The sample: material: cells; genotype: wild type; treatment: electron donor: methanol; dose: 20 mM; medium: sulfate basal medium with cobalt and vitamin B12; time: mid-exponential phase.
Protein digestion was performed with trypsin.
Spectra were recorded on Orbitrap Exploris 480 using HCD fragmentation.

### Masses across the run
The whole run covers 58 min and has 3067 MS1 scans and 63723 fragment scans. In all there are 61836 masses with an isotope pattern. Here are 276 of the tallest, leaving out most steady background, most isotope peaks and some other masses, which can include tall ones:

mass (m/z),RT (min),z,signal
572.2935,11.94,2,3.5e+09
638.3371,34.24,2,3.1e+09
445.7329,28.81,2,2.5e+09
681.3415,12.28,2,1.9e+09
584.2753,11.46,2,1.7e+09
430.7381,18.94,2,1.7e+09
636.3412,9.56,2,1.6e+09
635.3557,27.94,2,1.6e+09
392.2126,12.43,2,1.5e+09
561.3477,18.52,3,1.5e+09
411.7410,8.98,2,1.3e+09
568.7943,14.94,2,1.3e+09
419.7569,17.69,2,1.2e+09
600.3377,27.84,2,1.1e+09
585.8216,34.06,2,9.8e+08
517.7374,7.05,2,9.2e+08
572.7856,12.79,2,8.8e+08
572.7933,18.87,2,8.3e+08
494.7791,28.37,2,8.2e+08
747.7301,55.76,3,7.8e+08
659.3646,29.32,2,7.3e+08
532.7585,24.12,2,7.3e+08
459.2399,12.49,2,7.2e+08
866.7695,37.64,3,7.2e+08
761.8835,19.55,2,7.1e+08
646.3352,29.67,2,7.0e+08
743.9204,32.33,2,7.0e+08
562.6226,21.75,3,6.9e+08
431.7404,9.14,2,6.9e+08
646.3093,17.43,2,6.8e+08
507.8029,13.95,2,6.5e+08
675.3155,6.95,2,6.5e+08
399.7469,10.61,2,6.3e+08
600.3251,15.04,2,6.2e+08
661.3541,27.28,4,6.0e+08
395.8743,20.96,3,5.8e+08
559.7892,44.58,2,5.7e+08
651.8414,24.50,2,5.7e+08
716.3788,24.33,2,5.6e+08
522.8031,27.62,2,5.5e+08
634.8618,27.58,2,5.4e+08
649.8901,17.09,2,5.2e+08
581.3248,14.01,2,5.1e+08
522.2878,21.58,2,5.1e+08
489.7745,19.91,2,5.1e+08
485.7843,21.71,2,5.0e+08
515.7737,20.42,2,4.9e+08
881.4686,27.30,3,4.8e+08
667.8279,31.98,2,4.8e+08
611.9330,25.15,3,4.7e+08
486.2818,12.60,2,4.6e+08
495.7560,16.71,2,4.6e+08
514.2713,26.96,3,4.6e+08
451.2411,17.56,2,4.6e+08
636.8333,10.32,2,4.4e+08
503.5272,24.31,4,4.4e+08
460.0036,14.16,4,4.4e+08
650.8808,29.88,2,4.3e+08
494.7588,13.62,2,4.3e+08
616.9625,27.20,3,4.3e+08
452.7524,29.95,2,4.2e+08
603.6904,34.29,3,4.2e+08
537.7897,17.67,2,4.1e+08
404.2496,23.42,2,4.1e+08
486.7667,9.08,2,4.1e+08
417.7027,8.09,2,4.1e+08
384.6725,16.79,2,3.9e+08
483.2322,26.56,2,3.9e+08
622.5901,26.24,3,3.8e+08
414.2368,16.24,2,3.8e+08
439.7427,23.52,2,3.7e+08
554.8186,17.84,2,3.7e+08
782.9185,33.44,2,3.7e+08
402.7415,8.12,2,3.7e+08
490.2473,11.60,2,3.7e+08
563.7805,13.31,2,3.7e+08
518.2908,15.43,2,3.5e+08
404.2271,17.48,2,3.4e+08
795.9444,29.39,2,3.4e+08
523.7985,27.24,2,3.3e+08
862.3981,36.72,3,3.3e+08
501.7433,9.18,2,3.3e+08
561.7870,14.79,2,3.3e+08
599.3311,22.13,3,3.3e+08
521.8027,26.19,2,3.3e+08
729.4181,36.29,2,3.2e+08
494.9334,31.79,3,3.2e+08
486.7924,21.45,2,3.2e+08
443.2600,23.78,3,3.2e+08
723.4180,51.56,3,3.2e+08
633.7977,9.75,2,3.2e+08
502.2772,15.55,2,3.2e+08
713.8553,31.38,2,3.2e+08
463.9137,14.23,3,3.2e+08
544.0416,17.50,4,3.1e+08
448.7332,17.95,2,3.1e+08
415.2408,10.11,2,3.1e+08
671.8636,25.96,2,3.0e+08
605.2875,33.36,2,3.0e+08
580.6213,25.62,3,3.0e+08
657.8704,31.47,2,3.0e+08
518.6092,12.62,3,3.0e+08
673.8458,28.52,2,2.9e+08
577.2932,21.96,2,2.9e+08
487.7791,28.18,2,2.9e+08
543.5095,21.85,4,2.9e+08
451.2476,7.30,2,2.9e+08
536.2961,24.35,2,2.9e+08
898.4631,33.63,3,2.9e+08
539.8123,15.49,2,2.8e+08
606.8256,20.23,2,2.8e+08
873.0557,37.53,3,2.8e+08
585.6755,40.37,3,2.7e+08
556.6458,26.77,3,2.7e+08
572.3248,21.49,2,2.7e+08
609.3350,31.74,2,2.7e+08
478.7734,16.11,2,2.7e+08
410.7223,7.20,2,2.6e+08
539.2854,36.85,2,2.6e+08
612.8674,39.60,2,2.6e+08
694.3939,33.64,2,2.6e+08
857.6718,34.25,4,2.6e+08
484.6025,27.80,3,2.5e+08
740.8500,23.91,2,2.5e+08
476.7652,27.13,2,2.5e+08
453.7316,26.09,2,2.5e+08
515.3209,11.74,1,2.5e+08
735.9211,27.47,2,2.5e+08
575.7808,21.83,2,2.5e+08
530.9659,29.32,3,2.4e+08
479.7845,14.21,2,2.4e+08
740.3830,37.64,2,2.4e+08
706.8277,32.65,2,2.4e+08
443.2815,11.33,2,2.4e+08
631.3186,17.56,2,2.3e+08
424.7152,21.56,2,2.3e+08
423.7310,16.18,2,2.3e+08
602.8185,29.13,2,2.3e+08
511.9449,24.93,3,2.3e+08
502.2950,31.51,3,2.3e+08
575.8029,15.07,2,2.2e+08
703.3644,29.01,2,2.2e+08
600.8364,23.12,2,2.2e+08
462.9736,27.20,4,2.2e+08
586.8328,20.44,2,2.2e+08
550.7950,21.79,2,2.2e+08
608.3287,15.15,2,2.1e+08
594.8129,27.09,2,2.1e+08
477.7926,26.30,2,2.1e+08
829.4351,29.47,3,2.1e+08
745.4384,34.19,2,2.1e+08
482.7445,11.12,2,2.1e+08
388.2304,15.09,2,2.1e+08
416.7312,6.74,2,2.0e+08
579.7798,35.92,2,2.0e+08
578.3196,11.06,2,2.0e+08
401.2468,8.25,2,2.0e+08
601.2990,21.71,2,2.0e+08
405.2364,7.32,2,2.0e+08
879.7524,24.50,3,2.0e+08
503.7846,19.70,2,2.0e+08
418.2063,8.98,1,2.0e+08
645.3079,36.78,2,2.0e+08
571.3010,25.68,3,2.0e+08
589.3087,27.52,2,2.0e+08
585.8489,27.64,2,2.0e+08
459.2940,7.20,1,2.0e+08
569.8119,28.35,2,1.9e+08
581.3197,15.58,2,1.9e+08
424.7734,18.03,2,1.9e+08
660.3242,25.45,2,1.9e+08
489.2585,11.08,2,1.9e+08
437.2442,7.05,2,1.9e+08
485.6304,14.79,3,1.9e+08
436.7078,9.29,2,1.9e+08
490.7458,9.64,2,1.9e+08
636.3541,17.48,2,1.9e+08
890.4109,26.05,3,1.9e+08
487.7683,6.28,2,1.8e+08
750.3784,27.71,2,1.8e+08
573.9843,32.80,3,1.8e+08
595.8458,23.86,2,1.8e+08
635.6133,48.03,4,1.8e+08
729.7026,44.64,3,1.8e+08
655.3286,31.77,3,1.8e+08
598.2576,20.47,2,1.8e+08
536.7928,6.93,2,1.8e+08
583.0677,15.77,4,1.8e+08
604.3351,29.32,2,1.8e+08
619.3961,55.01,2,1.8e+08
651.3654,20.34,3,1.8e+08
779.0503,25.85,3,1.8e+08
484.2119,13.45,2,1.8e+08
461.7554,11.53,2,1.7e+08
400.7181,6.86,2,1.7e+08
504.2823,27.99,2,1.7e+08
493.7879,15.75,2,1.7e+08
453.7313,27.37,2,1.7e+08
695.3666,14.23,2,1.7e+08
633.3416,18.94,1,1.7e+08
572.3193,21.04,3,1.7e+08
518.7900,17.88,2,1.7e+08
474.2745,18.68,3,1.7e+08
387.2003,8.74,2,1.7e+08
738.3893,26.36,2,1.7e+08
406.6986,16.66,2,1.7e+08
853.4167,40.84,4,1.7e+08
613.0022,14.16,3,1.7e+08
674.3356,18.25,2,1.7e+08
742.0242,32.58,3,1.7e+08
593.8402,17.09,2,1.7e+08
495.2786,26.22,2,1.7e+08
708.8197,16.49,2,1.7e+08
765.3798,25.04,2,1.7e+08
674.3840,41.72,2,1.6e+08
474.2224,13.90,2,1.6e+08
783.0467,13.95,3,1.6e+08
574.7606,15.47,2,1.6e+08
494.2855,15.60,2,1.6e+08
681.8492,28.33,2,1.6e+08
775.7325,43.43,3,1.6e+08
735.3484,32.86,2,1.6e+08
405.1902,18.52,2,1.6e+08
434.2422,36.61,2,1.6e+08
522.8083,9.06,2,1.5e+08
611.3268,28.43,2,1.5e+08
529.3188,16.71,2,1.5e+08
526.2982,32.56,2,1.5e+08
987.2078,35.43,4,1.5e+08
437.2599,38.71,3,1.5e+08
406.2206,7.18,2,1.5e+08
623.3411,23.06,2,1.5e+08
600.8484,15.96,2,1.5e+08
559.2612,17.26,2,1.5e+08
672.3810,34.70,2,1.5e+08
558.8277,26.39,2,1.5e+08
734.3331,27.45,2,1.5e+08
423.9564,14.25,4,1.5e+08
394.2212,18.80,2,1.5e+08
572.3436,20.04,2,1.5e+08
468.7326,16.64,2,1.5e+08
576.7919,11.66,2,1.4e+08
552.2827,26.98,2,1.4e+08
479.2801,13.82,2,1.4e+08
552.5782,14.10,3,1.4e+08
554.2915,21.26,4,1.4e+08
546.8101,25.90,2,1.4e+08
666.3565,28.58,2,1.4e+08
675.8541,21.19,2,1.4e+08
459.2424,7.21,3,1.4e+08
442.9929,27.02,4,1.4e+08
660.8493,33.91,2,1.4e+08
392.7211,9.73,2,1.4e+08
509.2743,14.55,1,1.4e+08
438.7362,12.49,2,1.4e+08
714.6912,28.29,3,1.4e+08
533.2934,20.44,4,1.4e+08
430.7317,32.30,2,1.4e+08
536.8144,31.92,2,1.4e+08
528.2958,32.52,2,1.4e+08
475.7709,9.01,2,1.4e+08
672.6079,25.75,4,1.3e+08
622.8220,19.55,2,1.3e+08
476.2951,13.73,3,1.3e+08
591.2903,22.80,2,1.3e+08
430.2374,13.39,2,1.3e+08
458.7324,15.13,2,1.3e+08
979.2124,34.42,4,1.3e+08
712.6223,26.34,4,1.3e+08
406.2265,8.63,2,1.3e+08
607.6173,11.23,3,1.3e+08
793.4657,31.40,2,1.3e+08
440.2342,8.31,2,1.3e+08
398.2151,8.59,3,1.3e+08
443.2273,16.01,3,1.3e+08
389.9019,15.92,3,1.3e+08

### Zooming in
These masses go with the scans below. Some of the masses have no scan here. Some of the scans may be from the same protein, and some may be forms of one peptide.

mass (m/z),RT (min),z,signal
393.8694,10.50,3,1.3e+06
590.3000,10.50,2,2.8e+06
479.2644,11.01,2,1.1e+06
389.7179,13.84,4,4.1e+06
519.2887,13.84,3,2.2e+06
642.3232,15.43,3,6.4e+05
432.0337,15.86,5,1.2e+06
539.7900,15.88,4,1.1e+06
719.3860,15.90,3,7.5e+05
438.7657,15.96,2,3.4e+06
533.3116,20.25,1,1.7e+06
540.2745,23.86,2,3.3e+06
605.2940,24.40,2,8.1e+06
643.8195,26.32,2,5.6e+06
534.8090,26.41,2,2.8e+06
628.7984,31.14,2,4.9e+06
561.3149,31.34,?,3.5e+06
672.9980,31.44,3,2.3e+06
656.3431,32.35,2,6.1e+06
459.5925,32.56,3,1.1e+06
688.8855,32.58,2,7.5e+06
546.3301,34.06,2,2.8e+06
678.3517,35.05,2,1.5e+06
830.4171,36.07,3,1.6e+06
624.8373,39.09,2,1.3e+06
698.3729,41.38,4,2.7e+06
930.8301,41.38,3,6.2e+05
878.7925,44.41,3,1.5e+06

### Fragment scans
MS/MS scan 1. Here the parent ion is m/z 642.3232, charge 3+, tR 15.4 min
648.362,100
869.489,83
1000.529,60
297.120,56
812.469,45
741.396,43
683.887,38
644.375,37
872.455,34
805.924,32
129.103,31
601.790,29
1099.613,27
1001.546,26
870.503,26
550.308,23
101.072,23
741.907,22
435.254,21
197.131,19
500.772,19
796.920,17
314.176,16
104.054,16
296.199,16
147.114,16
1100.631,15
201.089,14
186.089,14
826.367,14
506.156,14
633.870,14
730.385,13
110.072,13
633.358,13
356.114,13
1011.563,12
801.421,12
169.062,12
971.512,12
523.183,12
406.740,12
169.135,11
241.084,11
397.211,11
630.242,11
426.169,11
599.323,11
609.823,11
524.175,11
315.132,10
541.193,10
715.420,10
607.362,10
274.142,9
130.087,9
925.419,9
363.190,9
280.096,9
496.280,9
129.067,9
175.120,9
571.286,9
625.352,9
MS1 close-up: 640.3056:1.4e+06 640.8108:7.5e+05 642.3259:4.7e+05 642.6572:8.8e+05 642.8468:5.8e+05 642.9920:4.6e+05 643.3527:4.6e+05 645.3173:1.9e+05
Ion assignments: {"147.114": "y1", "644.375": "y6", "715.420": "y7", "812.469": "y8", "406.740": "y8++", "869.489": "y9", "435.254": "y9++", "1000.529": "y10", "500.772": "y10++", "1099.613": "y11", "550.308": "y11++", "648.362": "y13++", "683.887": "y14++", "741.396": "y15++", "805.924": "y16++", "315.132": "b3", "630.242": "b6", "826.367": "b8", "925.419": "b9", "129.103": "y1-H2O", "130.087": "y1-NH3", "274.142": "y3-NH3", "314.176": "y6-NH3++", "796.920": "y16-H2O++", "169.062": "b2-H2O", "297.120": "b3-H2O", "426.169": "b4-H2O", "541.193": "b5-H2O", "169.135": "internal PV-CO", "186.089": "internal GQ", "197.131": "internal PV", "296.199": "internal PVV", "101.072": "imm Q", "104.054": "imm M"}
Suggested sequence: EGQEDAPVVMGPAPQKGSK, 99%
From: [Fe-S]-binding protein (C3Y92_12720, A0A4P6HLM2, Solidesulfovibrio carbinolicus)

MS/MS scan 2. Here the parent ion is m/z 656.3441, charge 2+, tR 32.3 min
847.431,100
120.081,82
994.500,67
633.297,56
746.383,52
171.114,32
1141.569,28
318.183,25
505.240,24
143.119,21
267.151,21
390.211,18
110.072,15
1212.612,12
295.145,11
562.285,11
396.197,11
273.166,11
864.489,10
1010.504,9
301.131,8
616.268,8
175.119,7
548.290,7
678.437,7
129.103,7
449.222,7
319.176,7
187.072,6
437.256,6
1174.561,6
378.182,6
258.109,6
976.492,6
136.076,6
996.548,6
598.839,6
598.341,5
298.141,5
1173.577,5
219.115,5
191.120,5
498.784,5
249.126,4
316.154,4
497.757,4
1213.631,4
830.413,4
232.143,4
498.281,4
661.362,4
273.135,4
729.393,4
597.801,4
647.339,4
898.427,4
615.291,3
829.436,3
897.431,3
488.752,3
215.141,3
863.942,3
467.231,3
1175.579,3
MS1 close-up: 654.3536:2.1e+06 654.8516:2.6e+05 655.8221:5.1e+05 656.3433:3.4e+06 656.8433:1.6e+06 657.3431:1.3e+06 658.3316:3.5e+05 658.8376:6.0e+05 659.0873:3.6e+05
Ion assignments: {"175.119": "y1", "232.143": "y2", "319.176": "y3", "390.211": "y4", "505.240": "y5", "633.297": "y6", "746.383": "y7", "847.431": "y8", "994.500": "y9", "497.757": "y9++", "1141.569": "y10", "1212.612": "y11", "171.114": "b2", "318.183": "b3", "615.291": "y6-H2O", "616.268": "y6-NH3", "488.752": "y9-H2O++", "562.285": "y10-H2O++", "597.801": "y11-H2O++", "548.290": "b5-H2O", "143.119": "a2", "647.339": "precursor-H2O++", "187.072": "internal DA", "191.120": "internal AF-CO", "215.141": "internal TI", "219.115": "internal AF", "249.126": "internal FT", "267.151": "internal FF-CO", "295.145": "internal FF", "378.182": "internal FFT-H2O", "396.197": "internal FFT", "467.231": "internal AFFT", "120.081": "imm F"}
Suggested sequence: VAFFTIQDASGR, 99%
From: Lysine--tRNA ligase (lysS, A0A4P6HML2, Solidesulfovibrio carbinolicus)

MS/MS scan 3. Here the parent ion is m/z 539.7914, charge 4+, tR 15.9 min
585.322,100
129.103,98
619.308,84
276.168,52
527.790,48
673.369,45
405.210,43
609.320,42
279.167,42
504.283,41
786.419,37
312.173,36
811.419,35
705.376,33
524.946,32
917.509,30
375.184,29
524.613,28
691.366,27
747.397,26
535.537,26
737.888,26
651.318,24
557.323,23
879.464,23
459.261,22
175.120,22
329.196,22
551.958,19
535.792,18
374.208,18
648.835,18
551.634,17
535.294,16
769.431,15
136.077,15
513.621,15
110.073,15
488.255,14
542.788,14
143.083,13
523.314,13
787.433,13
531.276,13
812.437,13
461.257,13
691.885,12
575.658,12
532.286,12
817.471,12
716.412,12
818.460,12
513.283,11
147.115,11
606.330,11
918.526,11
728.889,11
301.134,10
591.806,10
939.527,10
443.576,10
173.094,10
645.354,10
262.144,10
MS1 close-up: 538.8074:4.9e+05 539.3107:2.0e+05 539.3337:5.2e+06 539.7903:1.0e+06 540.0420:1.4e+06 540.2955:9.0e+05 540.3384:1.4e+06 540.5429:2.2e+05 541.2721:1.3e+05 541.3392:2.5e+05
Ion assignments: {"175.120": "y1", "276.168": "y2", "405.210": "y3", "504.283": "y4", "619.308": "y5", "747.397": "y6", "374.208": "y6++", "917.509": "y8", "459.261": "y8++", "527.790": "y9++", "609.320": "y10++", "673.369": "y11++", "737.888": "y12++", "786.419": "y13++", "524.613": "y13+++", "375.184": "b3", "585.322": "b5", "811.419": "b7", "939.527": "b8", "648.835": "b11++", "705.376": "b12++", "769.431": "b13++", "513.283": "b13+++", "551.634": "b14+++", "728.889": "y12-H2O++", "461.257": "b8-H2O++", "542.788": "b9-H2O++", "557.323": "a5", "535.294": "precursor-H2O++++", "535.537": "precursor-NH3++++", "301.134": "internal YH", "110.073": "imm H", "136.077": "imm Y", "513.621": "b13+++ M+1", "524.946": "y13+++ M+1", "535.792": "precursor-NH3++++ M+1"}
Suggested sequence: SMRPLPEKYHGLKDVETR, 99%
From: Lysine--tRNA ligase (lysS, A0A4P6HML2, Solidesulfovibrio carbinolicus)

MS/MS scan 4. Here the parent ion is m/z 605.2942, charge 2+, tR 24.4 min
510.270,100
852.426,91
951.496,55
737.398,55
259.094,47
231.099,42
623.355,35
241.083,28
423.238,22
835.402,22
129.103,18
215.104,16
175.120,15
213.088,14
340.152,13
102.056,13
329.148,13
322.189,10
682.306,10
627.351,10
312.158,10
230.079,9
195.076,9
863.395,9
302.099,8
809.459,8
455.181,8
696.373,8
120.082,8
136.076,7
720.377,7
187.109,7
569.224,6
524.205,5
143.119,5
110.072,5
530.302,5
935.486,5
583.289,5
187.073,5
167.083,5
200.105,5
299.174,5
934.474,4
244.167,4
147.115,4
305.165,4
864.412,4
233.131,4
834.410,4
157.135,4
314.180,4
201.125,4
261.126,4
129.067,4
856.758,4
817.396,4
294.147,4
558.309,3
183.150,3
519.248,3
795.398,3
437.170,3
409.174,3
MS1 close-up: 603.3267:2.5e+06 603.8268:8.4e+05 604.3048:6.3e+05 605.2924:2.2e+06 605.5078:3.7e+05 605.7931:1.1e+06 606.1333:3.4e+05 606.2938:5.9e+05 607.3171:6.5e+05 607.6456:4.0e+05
Ion assignments: {"175.120": "y1", "322.189": "y2", "423.238": "y3", "510.270": "y4", "623.355": "y5", "737.398": "y6", "852.426": "y7", "951.496": "y8", "259.094": "b2", "305.165": "y2-NH3", "720.377": "y6-NH3", "834.410": "y7-H2O", "835.402": "y7-NH3", "934.474": "y8-NH3", "241.083": "b2-H2O", "340.152": "b3-H2O", "455.181": "b4-H2O", "569.224": "b5-H2O", "682.306": "b6-H2O", "102.056": "a1", "231.099": "a2", "187.109": "internal VD-CO", "201.125": "internal LS", "215.104": "internal VD", "230.079": "internal DN", "329.148": "internal VDN", "120.082": "imm F", "935.486": "y8-NH3 M+1"}
Suggested sequence: EEVDNLSTFR, 99%
From: [Fe-S]-binding protein (C3Y92_12720, A0A4P6HLM2, Solidesulfovibrio carbinolicus)

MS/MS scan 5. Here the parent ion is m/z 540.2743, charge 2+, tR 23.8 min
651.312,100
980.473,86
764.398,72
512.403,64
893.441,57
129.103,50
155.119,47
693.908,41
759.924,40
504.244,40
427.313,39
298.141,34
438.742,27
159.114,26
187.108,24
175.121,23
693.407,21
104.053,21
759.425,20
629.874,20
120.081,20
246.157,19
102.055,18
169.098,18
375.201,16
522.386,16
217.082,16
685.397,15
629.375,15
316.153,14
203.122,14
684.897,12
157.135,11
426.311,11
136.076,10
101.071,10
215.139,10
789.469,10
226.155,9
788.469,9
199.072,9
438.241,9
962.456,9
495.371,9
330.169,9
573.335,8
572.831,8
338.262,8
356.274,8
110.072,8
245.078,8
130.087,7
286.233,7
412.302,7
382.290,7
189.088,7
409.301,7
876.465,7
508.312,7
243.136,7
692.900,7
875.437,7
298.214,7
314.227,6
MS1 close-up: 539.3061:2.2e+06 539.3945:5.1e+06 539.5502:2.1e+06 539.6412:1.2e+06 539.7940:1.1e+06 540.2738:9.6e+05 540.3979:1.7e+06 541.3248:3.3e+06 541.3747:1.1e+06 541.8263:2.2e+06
Ion assignments: {"175.121": "y1", "246.157": "y2", "375.201": "y3", "504.244": "y4", "651.312": "y5", "764.398": "y6", "893.441": "y7", "980.473": "y8", "187.108": "b2", "316.153": "b3", "875.437": "y7-H2O", "962.456": "y8-H2O", "169.098": "b2-H2O", "298.141": "b3-H2O", "159.114": "a2", "189.088": "internal SE-CO", "199.072": "internal SE-H2O", "215.139": "internal EL-CO", "217.082": "internal SE", "243.136": "internal EL", "330.169": "internal SEL", "102.055": "imm E", "120.081": "imm F"}
Suggested sequence: VSELFEEAR, 99%
From: [Fe-S]-binding protein (C3Y92_12720, A0A4P6HLM2, Solidesulfovibrio carbinolicus)

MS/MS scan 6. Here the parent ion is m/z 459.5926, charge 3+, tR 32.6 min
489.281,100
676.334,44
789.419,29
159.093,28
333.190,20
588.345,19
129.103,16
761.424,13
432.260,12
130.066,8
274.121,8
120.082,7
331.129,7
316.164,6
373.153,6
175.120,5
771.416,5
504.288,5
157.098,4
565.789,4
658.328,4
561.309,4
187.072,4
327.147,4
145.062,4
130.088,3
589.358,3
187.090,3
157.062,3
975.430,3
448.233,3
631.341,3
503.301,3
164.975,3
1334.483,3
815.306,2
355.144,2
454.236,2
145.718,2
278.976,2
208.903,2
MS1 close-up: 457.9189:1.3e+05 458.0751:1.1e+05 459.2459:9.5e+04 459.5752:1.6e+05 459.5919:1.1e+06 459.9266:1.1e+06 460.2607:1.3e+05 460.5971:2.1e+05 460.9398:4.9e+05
Ion assignments: {"175.120": "y1", "333.190": "y3", "432.260": "y4", "489.281": "y5", "588.345": "y6", "504.288": "b4", "561.309": "b5", "676.334": "b6", "789.419": "b7", "316.164": "y3-NH3", "658.328": "b6-H2O", "771.416": "b7-H2O", "761.424": "a7", "129.103": "internal VG-CO", "157.098": "internal VG", "120.082": "imm F"}
Suggested sequence: KFDIGDIVGVTGR, 99%
From: Lysine--tRNA ligase (lysS, A0A4P6HML2, Solidesulfovibrio carbinolicus)

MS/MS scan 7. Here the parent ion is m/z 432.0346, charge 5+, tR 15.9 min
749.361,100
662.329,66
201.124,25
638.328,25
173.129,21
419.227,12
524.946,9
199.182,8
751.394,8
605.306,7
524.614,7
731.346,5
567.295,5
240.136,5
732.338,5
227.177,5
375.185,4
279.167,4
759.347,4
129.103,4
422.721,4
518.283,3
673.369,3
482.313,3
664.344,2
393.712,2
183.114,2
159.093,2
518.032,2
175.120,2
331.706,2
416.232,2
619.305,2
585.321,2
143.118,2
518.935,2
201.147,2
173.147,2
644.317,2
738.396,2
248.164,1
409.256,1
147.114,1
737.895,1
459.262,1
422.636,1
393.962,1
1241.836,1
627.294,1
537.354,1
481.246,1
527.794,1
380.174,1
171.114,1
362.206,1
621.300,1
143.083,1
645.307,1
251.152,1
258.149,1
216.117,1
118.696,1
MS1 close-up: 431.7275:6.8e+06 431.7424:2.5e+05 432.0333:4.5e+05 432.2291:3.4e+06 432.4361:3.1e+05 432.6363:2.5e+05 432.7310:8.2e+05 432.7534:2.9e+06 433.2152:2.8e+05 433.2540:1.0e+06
The same neutral mass as scan 3, in a different charge state and at about the same time. Shared peaks include that scan's b5, y1, y5, y8++, y9++, y11++, y12++ and y13+++.
Ion assignments: {"175.120": "y1", "619.305": "y5", "459.262": "y8++", "527.794": "y9++", "673.369": "y11++", "737.895": "y12++", "524.614": "y13+++", "375.185": "b3", "585.321": "b5", "524.946": "y13+++ M+1", "738.396": "y12++ M+1"}
Suggested sequence: SMRPLPEKYHGLKDVETR, 90%
From: Lysine--tRNA ligase (lysS, A0A4P6HML2, Solidesulfovibrio carbinolicus)

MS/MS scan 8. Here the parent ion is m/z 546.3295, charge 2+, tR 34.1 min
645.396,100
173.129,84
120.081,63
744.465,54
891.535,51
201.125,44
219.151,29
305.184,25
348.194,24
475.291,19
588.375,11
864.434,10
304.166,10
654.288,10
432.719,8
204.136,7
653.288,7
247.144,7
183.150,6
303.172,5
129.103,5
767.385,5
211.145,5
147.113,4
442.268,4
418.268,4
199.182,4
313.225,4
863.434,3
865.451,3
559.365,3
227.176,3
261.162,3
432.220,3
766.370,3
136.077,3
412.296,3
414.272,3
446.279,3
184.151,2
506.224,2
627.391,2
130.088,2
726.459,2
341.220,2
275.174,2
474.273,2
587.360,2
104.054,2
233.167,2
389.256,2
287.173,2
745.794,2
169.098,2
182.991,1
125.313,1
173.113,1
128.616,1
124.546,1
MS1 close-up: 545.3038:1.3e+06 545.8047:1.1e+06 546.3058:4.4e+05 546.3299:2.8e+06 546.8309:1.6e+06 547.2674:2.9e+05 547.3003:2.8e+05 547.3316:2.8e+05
Ion assignments: {"147.113": "y1", "204.136": "y2", "305.184": "y3", "418.268": "y4", "475.291": "y5", "588.375": "y6", "645.396": "y7", "744.465": "y8", "891.535": "y9", "201.125": "b2", "348.194": "b3", "129.103": "y1-H2O", "130.088": "y1-NH3", "287.173": "y3-H2O", "627.391": "y7-H2O", "726.459": "y8-H2O", "173.129": "a2", "219.151": "internal FV-CO", "233.167": "internal LF-CO", "247.144": "internal FV", "261.162": "internal LF", "304.166": "internal FVG", "341.220": "internal GLGI", "120.081": "imm F"}
Suggested sequence: SLFVGLGITGK, 99%
From: [Fe-S]-binding protein (C3Y92_12720, A0A4P6HLM2, Solidesulfovibrio carbinolicus)

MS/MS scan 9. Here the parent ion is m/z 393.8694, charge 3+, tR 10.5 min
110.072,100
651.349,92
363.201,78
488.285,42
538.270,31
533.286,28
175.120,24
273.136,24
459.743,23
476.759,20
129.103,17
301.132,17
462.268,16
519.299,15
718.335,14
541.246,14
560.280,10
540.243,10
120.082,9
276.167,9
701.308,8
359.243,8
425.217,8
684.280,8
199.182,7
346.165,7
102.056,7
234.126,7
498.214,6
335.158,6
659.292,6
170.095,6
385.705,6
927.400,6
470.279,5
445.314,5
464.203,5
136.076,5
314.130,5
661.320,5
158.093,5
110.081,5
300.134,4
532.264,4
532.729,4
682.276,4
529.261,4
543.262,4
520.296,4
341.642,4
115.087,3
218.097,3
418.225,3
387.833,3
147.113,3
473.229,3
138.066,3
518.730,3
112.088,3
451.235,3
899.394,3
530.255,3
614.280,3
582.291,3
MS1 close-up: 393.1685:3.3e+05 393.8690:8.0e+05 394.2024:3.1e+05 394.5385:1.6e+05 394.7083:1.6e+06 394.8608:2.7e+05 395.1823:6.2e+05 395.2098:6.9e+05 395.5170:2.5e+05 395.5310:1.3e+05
Ion assignments: {"175.120": "y1", "276.167": "y2", "363.201": "y3", "462.268": "y4", "459.743": "y8++", "418.225": "b3", "532.264": "b4", "718.335": "b6", "158.093": "y1-NH3", "451.235": "y8-NH3++", "701.308": "b6-NH3", "234.126": "a2", "102.056": "imm E", "112.088": "imm R-NH3", "120.082": "imm F"}
Suggested sequence: NFRNEGVSTR, 99%
From: Lysine--tRNA ligase (lysS, A0A4P6HML2, Solidesulfovibrio carbinolicus)

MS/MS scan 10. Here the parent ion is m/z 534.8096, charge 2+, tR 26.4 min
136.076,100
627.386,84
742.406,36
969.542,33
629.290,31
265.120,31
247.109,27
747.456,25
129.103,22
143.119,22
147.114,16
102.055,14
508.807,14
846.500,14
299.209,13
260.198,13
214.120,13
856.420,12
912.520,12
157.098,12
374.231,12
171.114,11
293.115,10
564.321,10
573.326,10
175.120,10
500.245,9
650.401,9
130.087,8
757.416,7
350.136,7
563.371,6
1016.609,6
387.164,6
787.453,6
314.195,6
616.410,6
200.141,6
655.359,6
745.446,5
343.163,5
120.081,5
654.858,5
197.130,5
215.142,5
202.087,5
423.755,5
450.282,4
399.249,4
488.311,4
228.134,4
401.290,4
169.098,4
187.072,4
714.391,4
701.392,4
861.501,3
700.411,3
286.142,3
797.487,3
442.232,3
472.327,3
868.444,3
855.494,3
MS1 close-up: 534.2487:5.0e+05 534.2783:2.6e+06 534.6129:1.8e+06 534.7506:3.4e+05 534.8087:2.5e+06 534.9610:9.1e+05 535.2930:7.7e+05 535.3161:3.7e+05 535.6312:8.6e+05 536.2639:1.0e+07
Ion assignments: {"175.120": "y1", "401.290": "y3", "627.386": "y5", "314.195": "y5++", "742.406": "y6", "855.494": "y7", "912.520": "y8", "969.542": "y9", "157.098": "b2", "214.120": "b3", "442.232": "b5", "129.103": "a2", "228.134": "internal GGI", "286.142": "internal GID", "343.163": "internal GGID", "102.055": "imm E"}
Suggested sequence: VGGIDPEIIR, 99%
From: Lysine--tRNA ligase (lysS, A0A4P6HML2, Solidesulfovibrio carbinolicus)
Another precursor seems to contribute: EYYEGLTEKVEIK [z=3] - y1 147.114, y2 260.198, b2 293.115, y4 488.311, y5 616.410, y6 745.446, y7 846.500, y9 1016.609

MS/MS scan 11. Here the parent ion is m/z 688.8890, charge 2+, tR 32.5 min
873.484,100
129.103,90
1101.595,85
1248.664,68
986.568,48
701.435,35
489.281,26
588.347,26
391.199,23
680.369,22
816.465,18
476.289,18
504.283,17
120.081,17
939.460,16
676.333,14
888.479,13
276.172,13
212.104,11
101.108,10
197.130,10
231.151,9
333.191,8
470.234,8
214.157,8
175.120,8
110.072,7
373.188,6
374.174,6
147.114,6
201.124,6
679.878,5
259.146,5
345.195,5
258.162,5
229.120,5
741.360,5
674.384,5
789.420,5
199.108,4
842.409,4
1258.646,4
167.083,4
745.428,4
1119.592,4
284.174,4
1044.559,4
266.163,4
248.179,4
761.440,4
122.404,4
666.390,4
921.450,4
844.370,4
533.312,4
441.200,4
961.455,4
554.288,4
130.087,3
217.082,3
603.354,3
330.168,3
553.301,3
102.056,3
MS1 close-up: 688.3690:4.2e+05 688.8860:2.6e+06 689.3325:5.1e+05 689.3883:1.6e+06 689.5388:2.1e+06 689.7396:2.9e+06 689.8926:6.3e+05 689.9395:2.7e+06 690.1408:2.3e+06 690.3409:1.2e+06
Same neutral mass as scan 6, in a different charge state and at about the same time. Shared peaks include that scan's b4, b6, b7, y1, y3, y5 and y6.
Ion assignments: {"175.120": "y1", "333.191": "y3", "489.281": "y5", "588.347": "y6", "701.435": "y7", "816.465": "y8", "873.484": "y9", "986.568": "y10", "1101.595": "y11", "1248.664": "y12", "276.172": "b2", "391.199": "b3", "504.283": "b4", "676.333": "b6", "789.420": "b7", "888.479": "b8", "258.162": "b2-H2O", "259.146": "b2-NH3", "373.188": "b3-H2O", "374.174": "b3-NH3", "101.108": "a1", "248.179": "a2", "476.289": "a4", "679.878": "precursor-H2O++", "680.369": "precursor-NH3++", "201.124": "internal VT", "229.120": "internal DI", "120.081": "imm F"}
Suggested sequence: KFDIGDIVGVTGR, 99%
From: Lysine--tRNA ligase (lysS, A0A4P6HML2, Solidesulfovibrio carbinolicus)

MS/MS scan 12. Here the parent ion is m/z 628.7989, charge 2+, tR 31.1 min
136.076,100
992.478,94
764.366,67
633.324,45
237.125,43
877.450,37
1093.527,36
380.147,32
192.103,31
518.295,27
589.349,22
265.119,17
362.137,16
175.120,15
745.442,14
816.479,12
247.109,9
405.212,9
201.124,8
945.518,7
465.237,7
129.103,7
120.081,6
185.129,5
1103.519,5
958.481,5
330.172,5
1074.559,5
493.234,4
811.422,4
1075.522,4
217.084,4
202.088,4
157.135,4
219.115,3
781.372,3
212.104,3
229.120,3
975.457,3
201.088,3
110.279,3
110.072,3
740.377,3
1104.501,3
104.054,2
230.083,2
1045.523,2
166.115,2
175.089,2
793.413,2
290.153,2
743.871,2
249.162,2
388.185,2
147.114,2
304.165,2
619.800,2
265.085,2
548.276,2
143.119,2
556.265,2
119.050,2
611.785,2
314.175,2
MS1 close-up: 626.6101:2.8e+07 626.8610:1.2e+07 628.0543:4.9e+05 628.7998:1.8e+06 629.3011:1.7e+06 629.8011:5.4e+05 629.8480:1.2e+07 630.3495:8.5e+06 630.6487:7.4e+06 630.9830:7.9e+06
Ion assignments: {"175.120": "y1", "304.165": "y2", "405.212": "y3", "518.295": "y4", "633.324": "y5", "764.366": "y6", "877.450": "y7", "992.478": "y8", "1093.527": "y9", "265.119": "b2", "380.147": "b3", "493.234": "b4", "388.185": "y3-NH3", "975.457": "y8-NH3", "1075.522": "y9-H2O", "247.109": "b2-H2O", "362.137": "b3-H2O", "237.125": "a2", "465.237": "a4", "201.124": "internal DL-CO", "217.084": "internal TD", "229.120": "internal DL", "104.054": "imm M", "136.076": "imm Y"}
Suggested sequence: YTDLMDLTER, 99%
From: Lysine--tRNA ligase (lysS, A0A4P6HML2, Solidesulfovibrio carbinolicus)

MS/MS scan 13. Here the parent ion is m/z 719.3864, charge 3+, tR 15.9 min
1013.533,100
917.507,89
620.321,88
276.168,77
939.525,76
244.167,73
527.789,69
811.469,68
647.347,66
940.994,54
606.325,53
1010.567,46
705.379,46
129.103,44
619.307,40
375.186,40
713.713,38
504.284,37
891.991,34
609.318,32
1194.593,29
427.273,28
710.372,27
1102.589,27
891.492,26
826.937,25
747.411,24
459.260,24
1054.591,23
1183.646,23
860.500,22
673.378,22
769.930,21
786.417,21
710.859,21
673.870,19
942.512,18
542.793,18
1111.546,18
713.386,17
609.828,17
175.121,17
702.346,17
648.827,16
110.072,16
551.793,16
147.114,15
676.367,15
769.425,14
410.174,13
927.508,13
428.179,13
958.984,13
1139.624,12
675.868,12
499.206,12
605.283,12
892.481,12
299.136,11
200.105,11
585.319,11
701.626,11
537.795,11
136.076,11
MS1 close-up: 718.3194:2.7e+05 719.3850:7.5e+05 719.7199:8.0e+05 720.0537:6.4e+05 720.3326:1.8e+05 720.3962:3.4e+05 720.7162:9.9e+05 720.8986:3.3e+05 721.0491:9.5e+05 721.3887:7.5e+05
Same neutral mass as scan 7, in a different charge state and at about the same time. The peaks in common include that scan's b3, b5, y1, y5, y8++, y9++ and y11++.
Ion assignments: {"175.121": "y1", "276.168": "y2", "504.284": "y4", "619.307": "y5", "747.411": "y6", "860.500": "y7", "917.507": "y8", "459.260": "y8++", "1054.591": "y9", "527.789": "y9++", "609.318": "y10++", "673.378": "y11++", "786.417": "y13++", "891.492": "y15++", "375.186": "b3", "585.319": "b5", "939.525": "b8", "1102.589": "b9", "551.793": "b9++", "620.321": "b10++", "648.827": "b11++", "705.379": "b12++", "769.425": "b13++", "826.937": "b14++", "940.994": "b16++", "542.793": "b9-H2O++", "713.386": "precursor-H2O+++", "713.713": "precursor-NH3+++", "110.072": "imm H", "136.076": "imm Y", "769.930": "b13++ M+1", "891.991": "y15++ M+1"}
Suggested sequence: SMRPLPEKYHGLKDVETR, 99%
From: Lysine--tRNA ligase (lysS, A0A4P6HML2, Solidesulfovibrio carbinolicus)

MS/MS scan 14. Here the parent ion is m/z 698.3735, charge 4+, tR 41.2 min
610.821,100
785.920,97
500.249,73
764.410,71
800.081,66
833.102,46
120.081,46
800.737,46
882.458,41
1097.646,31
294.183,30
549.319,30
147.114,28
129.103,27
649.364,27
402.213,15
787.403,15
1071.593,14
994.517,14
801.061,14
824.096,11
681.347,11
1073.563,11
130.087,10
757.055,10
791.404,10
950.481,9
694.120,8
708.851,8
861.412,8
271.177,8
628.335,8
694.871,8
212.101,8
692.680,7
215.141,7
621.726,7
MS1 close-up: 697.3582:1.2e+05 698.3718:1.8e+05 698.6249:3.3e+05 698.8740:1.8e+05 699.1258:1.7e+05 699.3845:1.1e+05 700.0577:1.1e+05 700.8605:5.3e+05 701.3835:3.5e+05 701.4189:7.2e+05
Ion assignments: {"147.114": "y1", "294.183": "y2", "610.821": "y10++", "994.517": "y17++", "764.410": "y19+++", "500.249": "b4", "402.213": "b6++", "785.920": "b13++", "681.347": "b17+++", "757.055": "b19+++", "800.081": "b20+++", "833.102": "b21+++", "129.103": "y1-H2O", "130.087": "y1-NH3", "882.458": "b7-H2O", "694.120": "precursor-NH3++++", "120.081": "imm F"}
Suggested sequence: RVEDFRPLLESLDARDELNEVFK, 90%
From: Lysine--tRNA ligase (lysS, A0A4P6HML2, Solidesulfovibrio carbinolicus)

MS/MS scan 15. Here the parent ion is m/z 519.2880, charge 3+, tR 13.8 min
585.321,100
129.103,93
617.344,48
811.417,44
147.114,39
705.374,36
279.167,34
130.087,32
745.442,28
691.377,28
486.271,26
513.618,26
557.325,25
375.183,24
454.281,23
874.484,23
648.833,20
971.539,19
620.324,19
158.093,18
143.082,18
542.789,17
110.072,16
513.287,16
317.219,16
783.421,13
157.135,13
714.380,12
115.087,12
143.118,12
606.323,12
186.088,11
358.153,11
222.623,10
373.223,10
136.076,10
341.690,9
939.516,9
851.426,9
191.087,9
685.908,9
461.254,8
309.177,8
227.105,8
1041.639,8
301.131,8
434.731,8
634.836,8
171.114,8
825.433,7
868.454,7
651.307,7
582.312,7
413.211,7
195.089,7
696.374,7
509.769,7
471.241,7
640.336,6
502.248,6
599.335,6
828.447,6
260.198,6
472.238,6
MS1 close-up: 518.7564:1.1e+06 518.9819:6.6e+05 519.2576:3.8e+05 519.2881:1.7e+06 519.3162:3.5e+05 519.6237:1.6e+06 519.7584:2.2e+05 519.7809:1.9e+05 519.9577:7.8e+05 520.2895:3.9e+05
Against scan 3, the neutral mass is about 600.29 Da lighter. The peaks in common include scan 3's b3, b5, b7, b8, b11++ and b12++. Shifted by that mass, divided by the ion's charge: scan 3's y8 to 317.219 (y3 here), y10++ to 309.177 (y5++ here), y11++ to 373.223 (y6++ here), y13++ to 486.271 (y8++ here).
Ion assignments: {"147.114": "y1", "260.198": "y2", "317.219": "y3", "454.281": "y4", "617.344": "y5", "309.177": "y5++", "745.442": "y6", "373.223": "y6++", "874.484": "y7", "971.539": "y8", "486.271": "y8++", "375.183": "b3", "472.238": "b4", "585.321": "b5", "341.690": "b6++", "811.417": "b7", "939.516": "b8", "620.324": "b10++", "648.833": "b11++", "705.374": "b12++", "129.103": "y1-H2O", "130.087": "y1-NH3", "358.153": "b3-NH3", "461.254": "b8-H2O++", "542.789": "b9-H2O++", "696.374": "b12-H2O++", "191.087": "a2", "557.325": "a5", "783.421": "a7", "513.287": "precursor-H2O+++", "513.618": "precursor-NH3+++", "143.118": "internal GL-CO", "171.114": "internal GL", "195.089": "internal HG", "227.105": "internal PE", "301.131": "internal YH", "471.241": "internal YHGL", "110.072": "imm H", "136.076": "imm Y"}
Suggested sequence: SMRPLPEKYHGLK, 99%
From: Lysine--tRNA ligase (lysS, A0A4P6HML2, Solidesulfovibrio carbinolicus)

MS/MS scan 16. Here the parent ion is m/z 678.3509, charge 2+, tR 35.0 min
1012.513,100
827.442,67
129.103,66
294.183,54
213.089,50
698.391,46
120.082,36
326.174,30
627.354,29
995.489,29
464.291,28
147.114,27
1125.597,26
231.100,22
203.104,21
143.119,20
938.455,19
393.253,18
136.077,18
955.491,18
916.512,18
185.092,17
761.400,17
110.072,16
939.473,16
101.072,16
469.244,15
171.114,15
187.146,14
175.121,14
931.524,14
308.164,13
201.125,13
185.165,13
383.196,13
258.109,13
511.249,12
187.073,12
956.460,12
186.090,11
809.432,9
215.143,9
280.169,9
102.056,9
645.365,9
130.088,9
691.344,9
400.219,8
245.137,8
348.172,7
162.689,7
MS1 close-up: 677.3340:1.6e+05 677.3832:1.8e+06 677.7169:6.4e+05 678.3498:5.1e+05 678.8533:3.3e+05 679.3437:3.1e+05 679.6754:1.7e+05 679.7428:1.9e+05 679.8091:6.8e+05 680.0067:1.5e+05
Ion assignments: {"147.114": "y1", "294.183": "y2", "393.253": "y3", "464.291": "y4", "627.354": "y5", "698.391": "y6", "827.442": "y7", "955.491": "y8", "1012.513": "y9", "1125.597": "y10", "231.100": "b2", "129.103": "y1-H2O", "130.088": "y1-NH3", "809.432": "y7-H2O", "938.455": "y8-NH3", "469.244": "y8-H2O++", "995.489": "y9-NH3", "213.089": "b2-H2O", "326.174": "b3-H2O", "383.196": "b4-H2O", "511.249": "b5-H2O", "102.056": "a1", "203.104": "a2", "143.119": "internal LG-CO", "171.114": "internal LG", "186.090": "internal GQ", "187.146": "internal TL-CO", "215.143": "internal TL", "258.109": "internal QE", "400.219": "internal TLGQ", "101.072": "imm Q", "120.082": "imm F", "136.077": "imm Y"}
Suggested sequence: ETLGQEAYAVFK, 99%
From: Lysine--tRNA ligase (lysS, A0A4P6HML2, Solidesulfovibrio carbinolicus)

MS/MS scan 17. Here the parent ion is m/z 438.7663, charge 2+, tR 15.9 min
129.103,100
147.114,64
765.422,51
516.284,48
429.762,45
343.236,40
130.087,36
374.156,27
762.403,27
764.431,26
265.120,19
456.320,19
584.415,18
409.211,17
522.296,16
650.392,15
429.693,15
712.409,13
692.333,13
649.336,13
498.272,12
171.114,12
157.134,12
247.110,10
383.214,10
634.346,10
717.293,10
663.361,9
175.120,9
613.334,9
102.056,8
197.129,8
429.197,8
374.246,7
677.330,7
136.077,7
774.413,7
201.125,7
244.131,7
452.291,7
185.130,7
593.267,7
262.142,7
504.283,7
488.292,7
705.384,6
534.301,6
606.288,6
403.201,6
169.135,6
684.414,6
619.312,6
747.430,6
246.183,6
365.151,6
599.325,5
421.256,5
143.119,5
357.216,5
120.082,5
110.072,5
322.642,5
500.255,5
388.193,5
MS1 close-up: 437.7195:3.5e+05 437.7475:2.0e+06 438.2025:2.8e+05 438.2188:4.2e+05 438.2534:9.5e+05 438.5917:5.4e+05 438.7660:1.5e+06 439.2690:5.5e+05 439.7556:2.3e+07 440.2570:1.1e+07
Ion assignments: {"147.114": "y1", "246.183": "y2", "343.236": "y3", "456.320": "y4", "584.415": "y5", "374.246": "y6++", "534.301": "b4", "129.103": "y1-H2O", "130.087": "y1-NH3", "403.201": "b3-H2O", "516.284": "b4-H2O", "613.334": "b5-H2O", "712.409": "b6-H2O", "102.056": "a1", "265.120": "a2", "429.762": "precursor-H2O++", "136.077": "imm Y"}
Suggested sequence: EYKLPVK, 99%
From: Lysine--tRNA ligase (lysS, A0A4P6HML2, Solidesulfovibrio carbinolicus)
Another precursor seems to contribute: IDKIFDK [z=2] - y2 262.142, b3 357.216, y3 409.211, y4 522.296, y5 650.392, y6 765.422

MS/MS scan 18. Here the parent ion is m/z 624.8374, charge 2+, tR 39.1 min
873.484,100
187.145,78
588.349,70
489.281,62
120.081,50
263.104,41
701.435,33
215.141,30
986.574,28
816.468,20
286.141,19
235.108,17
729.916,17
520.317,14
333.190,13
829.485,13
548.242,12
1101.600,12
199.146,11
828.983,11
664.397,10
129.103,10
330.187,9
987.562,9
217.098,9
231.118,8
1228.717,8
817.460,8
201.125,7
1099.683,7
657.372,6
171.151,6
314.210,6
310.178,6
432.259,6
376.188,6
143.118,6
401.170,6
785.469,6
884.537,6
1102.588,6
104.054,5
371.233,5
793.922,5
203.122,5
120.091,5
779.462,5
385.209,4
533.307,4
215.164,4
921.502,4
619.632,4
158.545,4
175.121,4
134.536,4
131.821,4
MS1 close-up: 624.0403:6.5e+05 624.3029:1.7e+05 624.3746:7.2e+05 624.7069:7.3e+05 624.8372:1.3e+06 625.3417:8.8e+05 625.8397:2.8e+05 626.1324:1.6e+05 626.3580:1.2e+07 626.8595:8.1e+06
Against scan 6, the neutral mass is about 128.10 Da lighter. Shared peaks include that scan's y1, y3, y4, y5 and y6. Moved by the same mass: scan 6's b4 to 376.188 (b3 here), b6 to 548.242 (b5 here).
Ion assignments: {"175.121": "y1", "333.190": "y3", "432.259": "y4", "489.281": "y5", "588.349": "y6", "701.435": "y7", "816.468": "y8", "873.484": "y9", "986.574": "y10", "1101.600": "y11", "263.104": "b2", "376.188": "b3", "548.242": "b5", "235.108": "a2", "201.125": "internal VT", "286.141": "internal DIG", "385.209": "internal GDIV", "401.170": "internal DIGD", "120.081": "imm F"}
Suggested sequence: FDIGDIVGVTGR, 99%
From: Lysine--tRNA ligase (lysS, A0A4P6HML2, Solidesulfovibrio carbinolicus)
Another precursor seems to contribute: TIVVMVETLVKHPLYK [z=3] - b2 215.141, y2 310.178, b3 314.210, y4 520.317, y5 657.372, y6 785.469, y7 884.537

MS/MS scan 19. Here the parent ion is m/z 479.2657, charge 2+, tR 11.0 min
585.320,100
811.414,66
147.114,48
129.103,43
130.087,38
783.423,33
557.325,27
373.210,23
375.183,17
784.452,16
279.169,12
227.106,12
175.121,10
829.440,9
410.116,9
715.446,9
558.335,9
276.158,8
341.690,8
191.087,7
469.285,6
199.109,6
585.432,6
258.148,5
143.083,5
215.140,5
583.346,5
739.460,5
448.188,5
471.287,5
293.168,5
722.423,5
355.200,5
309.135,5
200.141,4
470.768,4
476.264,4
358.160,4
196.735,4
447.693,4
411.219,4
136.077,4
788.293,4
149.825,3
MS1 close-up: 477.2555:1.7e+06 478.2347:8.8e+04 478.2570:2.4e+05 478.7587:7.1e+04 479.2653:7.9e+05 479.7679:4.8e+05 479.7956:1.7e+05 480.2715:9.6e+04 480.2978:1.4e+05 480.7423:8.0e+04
Against scan 15, this peptide measures about 598.33 Da lighter. Shared peaks include scan 15's b3, b5, b6++, b7 and y1. Shifted by that mass: scan 15's y7 to 276.158 (y2 here), y8 to 373.210 (y3 here).
Ion assignments: {"147.114": "y1", "276.158": "y2", "373.210": "y3", "583.346": "y5", "739.460": "y6", "375.183": "b3", "585.320": "b5", "293.168": "b5++", "341.690": "b6++", "811.414": "b7", "129.103": "y1-H2O", "130.087": "y1-NH3", "258.148": "y2-H2O", "355.200": "y3-H2O", "722.423": "y6-NH3", "358.160": "b3-NH3", "191.087": "a2", "557.325": "a5", "783.423": "a7", "199.109": "internal PE-CO", "227.106": "internal PE"}
Suggested sequence: SMRPLPEK, 99%
From: Lysine--tRNA ligase (lysS, A0A4P6HML2, Solidesulfovibrio carbinolicus)

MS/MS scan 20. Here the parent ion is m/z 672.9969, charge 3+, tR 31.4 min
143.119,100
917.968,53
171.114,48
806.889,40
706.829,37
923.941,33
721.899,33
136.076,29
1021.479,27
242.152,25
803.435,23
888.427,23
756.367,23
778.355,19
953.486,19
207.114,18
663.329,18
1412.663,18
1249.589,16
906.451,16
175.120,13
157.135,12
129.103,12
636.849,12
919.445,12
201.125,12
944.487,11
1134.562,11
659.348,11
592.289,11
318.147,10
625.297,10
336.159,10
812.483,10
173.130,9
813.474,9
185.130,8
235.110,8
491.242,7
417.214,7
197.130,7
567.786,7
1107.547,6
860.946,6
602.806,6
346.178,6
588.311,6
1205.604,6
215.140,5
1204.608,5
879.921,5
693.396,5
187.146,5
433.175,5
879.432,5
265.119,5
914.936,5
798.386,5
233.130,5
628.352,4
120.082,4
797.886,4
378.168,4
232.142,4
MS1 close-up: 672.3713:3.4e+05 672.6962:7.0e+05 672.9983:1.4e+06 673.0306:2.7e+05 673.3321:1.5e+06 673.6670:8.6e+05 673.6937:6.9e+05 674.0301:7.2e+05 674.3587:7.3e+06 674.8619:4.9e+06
Ion assignments: {"175.120": "y1", "491.242": "y4", "592.289": "y5", "663.329": "y6", "778.355": "y7", "906.451": "y8", "1021.479": "y9", "1134.562": "y10", "567.786": "y10++", "1249.589": "y11", "625.297": "y11++", "1412.663": "y12", "706.829": "y12++", "756.367": "y13++", "806.889": "y14++", "888.427": "y15++", "923.941": "y16++", "171.114": "b2", "242.152": "b3", "797.886": "y14-H2O++", "914.936": "y16-H2O++", "143.119": "a2", "157.135": "internal IA-CO", "173.130": "internal TV-CO", "185.130": "internal IA", "201.125": "internal TV", "207.114": "internal AY-CO", "235.110": "internal AY", "265.119": "internal YT", "318.147": "internal AYT-H2O", "336.159": "internal AYT", "378.168": "internal VYD", "136.076": "imm Y", "798.386": "y14-H2O++ M+1"}
Suggested sequence: GIAYTVYDIDKDATANMR, 99%
From: NrdH-redoxin (C3Y92_12815, A0A4P6HPP2, Solidesulfovibrio carbinolicus)

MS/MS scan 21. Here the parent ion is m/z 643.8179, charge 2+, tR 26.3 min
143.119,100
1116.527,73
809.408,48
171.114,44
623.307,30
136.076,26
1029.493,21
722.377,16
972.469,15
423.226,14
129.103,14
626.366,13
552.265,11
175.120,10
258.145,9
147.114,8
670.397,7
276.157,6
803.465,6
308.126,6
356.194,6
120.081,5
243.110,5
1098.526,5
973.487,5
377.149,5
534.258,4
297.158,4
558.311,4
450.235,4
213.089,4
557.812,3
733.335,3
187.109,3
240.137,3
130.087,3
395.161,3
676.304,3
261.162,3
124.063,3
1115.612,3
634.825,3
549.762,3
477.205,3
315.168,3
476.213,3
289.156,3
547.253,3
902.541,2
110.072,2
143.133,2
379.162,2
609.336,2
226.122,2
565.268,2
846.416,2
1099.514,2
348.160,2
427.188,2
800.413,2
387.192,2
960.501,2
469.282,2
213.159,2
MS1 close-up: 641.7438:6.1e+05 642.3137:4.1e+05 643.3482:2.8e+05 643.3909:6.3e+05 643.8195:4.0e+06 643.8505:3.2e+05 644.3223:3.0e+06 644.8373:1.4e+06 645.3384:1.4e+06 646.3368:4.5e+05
Ion assignments: {"147.114": "y1", "276.157": "y2", "423.226": "y3", "552.265": "y4", "623.307": "y5", "722.377": "y6", "809.408": "y7", "972.469": "y8", "1029.493": "y9", "1116.527": "y10", "171.114": "b2", "258.145": "b3", "315.168": "b4", "565.268": "b6", "129.103": "y1-H2O", "130.087": "y1-NH3", "534.258": "y4-H2O", "1098.526": "y10-H2O", "549.762": "y10-H2O++", "240.137": "b3-H2O", "297.158": "b4-H2O", "547.253": "b6-H2O", "143.119": "a2", "187.109": "internal VS", "308.126": "internal SGY", "348.160": "internal AEF", "387.192": "internal SVAE", "395.161": "internal SGYS", "120.081": "imm F", "136.076": "imm Y"}
Suggested sequence: AVSGYSVAEFEK, 99%
From: NrdH-redoxin (C3Y92_12815, A0A4P6HPP2, Solidesulfovibrio carbinolicus)

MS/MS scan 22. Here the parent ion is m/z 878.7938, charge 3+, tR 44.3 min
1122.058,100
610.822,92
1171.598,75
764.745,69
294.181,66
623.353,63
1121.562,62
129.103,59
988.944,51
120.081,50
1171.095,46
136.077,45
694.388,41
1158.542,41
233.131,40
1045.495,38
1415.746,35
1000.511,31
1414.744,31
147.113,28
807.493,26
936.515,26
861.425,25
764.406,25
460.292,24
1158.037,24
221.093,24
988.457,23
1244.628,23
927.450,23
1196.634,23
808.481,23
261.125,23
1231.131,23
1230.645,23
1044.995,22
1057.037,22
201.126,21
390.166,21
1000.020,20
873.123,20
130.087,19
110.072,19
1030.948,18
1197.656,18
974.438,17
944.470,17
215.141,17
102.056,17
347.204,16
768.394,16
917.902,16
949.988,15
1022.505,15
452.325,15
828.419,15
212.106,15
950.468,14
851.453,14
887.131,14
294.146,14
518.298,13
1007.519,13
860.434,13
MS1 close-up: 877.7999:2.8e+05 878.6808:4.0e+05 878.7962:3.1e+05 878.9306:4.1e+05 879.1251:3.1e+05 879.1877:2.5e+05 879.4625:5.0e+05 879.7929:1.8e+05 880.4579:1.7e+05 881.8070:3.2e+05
Relative to scan 14, the neutral mass is about 156.11 Da lighter. Shared peaks include scan 14's y1, y2, y10++ and y19+++.
Ion assignments: {"147.113": "y1", "294.181": "y2", "610.822": "y10++", "768.394": "y13++", "764.406": "y19+++", "1414.744": "b12", "1000.020": "b17++", "1057.037": "b18++", "1121.562": "b19++", "1171.095": "b20++", "1244.628": "b21++", "129.103": "y1-H2O", "130.087": "y1-NH3", "201.126": "a2", "873.123": "precursor-NH3+++", "102.056": "imm E", "120.081": "imm F", "1122.058": "b19++ M+1", "1171.598": "b20++ M+1", "1415.746": "b12 M+1"}
Suggested sequence: VEDFRPLLESLDARDELNEVFK, 90%
From: Lysine--tRNA ligase (lysS, A0A4P6HML2, Solidesulfovibrio carbinolicus)
Another precursor seems to contribute: AALDLDVYEGDRHDFEELPEPYELAYLTAR [z=4] - y3 347.204, y4 460.292, y5 623.353, y6 694.388, y8 936.515, y10 1196.634

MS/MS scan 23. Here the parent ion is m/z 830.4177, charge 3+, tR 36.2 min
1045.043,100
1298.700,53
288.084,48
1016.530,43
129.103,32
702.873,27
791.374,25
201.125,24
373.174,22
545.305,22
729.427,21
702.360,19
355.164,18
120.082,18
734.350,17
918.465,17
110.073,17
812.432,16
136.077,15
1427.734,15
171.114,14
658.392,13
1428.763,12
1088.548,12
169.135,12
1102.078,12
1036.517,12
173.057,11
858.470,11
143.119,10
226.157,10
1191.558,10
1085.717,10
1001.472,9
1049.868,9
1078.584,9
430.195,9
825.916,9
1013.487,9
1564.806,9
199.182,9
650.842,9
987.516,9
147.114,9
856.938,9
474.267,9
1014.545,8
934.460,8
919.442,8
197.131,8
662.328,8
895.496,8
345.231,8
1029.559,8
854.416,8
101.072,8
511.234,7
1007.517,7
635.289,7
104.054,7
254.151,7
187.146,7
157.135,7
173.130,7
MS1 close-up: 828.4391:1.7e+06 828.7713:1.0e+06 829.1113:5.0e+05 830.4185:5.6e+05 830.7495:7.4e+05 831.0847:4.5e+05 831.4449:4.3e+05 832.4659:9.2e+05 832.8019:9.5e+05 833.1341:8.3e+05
Ion assignments: {"345.231": "y3", "474.267": "y4", "545.305": "y5", "658.392": "y6", "729.427": "y7", "858.470": "y8", "987.516": "y9", "1088.548": "y10", "1298.700": "y12", "1427.734": "y13", "1564.806": "y14", "918.465": "y17++", "1016.530": "y19++", "1045.043": "y20++", "173.057": "b2", "288.084": "b3", "1007.517": "y19-H2O++", "1036.517": "y20-NH3++", "143.119": "internal IG-CO", "169.135": "internal PV-CO", "171.114": "internal IG", "197.131": "internal PV", "254.151": "internal GPV", "110.073": "imm H"}
Suggested sequence: GDDIGPVAEAHEPLTEEALAELGR, 99%
From: Lysine--tRNA ligase (lysS, A0A4P6HML2, Solidesulfovibrio carbinolicus)

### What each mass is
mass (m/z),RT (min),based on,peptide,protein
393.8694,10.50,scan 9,NFRNEGVSTR,lysS
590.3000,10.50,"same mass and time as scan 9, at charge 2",NFRNEGVSTR,lysS
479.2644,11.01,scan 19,SMRPLPEK,lysS
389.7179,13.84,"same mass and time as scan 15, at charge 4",SMRPLPEKYHGLK,lysS
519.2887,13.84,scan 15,SMRPLPEKYHGLK,lysS
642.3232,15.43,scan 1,EGQEDAPVVMGPAPQKGSK,[Fe-S]-binding protein (A0A4P6HLM2)
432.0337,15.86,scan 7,SMRPLPEKYHGLKDVETR,lysS
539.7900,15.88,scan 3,SMRPLPEKYHGLKDVETR,lysS
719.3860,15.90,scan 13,SMRPLPEKYHGLKDVETR,lysS
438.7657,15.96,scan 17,EYKLPVK,lysS
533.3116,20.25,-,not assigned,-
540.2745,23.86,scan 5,VSELFEEAR,[Fe-S]-binding protein (A0A4P6HLM2)
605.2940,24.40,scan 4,EEVDNLSTFR,[Fe-S]-binding protein (A0A4P6HLM2)
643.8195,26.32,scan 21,AVSGYSVAEFEK,NrdH-redoxin (A0A4P6HPP2)
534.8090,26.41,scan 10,VGGIDPEIIR,lysS
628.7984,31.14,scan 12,YTDLMDLTER,lysS
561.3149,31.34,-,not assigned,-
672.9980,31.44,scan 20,GIAYTVYDIDKDATANMR,NrdH-redoxin (A0A4P6HPP2)
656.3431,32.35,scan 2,VAFFTIQDASGR,lysS
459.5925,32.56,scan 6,KFDIGDIVGVTGR,lysS
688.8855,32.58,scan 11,KFDIGDIVGVTGR,lysS
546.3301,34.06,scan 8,SLFVGLGITGK,[Fe-S]-binding protein (A0A4P6HLM2)
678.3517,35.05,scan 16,ETLGQEAYAVFK,lysS
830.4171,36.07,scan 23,GDDIGPVAEAHEPLTEEALAELGR,lysS
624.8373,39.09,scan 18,FDIGDIVGVTGR,lysS
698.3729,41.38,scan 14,RVEDFRPLLESLDARDELNEVFK,lysS
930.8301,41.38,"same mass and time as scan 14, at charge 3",RVEDFRPLLESLDARDELNEVFK,lysS
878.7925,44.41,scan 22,VEDFRPLLESLDARDELNEVFK,lysS

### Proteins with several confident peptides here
- Scans 1, 4, 5 and 8: 4 peptides of [Fe-S]-binding protein (C3Y92_12720, A0A4P6HLM2, Solidesulfovibrio carbinolicus). These scans cover residues 3-11, 16-26, 40-49 and 91-109 of its 167 residues.
- Scans 2, 3, 6, 7, 9, 10, 11, 12, 13, 14, 15, 16, 17, 18, 19, 22 and 23: 14 peptides of Lysine--tRNA ligase (lysS, A0A4P6HML2, Solidesulfovibrio carbinolicus). These scans cover residues 10-16, 19-41, 65-88, 105-116, 124-148, 170-187, 282-291, 308-317 and 357-366 of its 529 residues.
- Scans 20 and 21: 2 peptides of NrdH-redoxin (C3Y92_12815, A0A4P6HPP2, Solidesulfovibrio carbinolicus). These scans cover residues 57-74 and 92-103 of its 125 residues.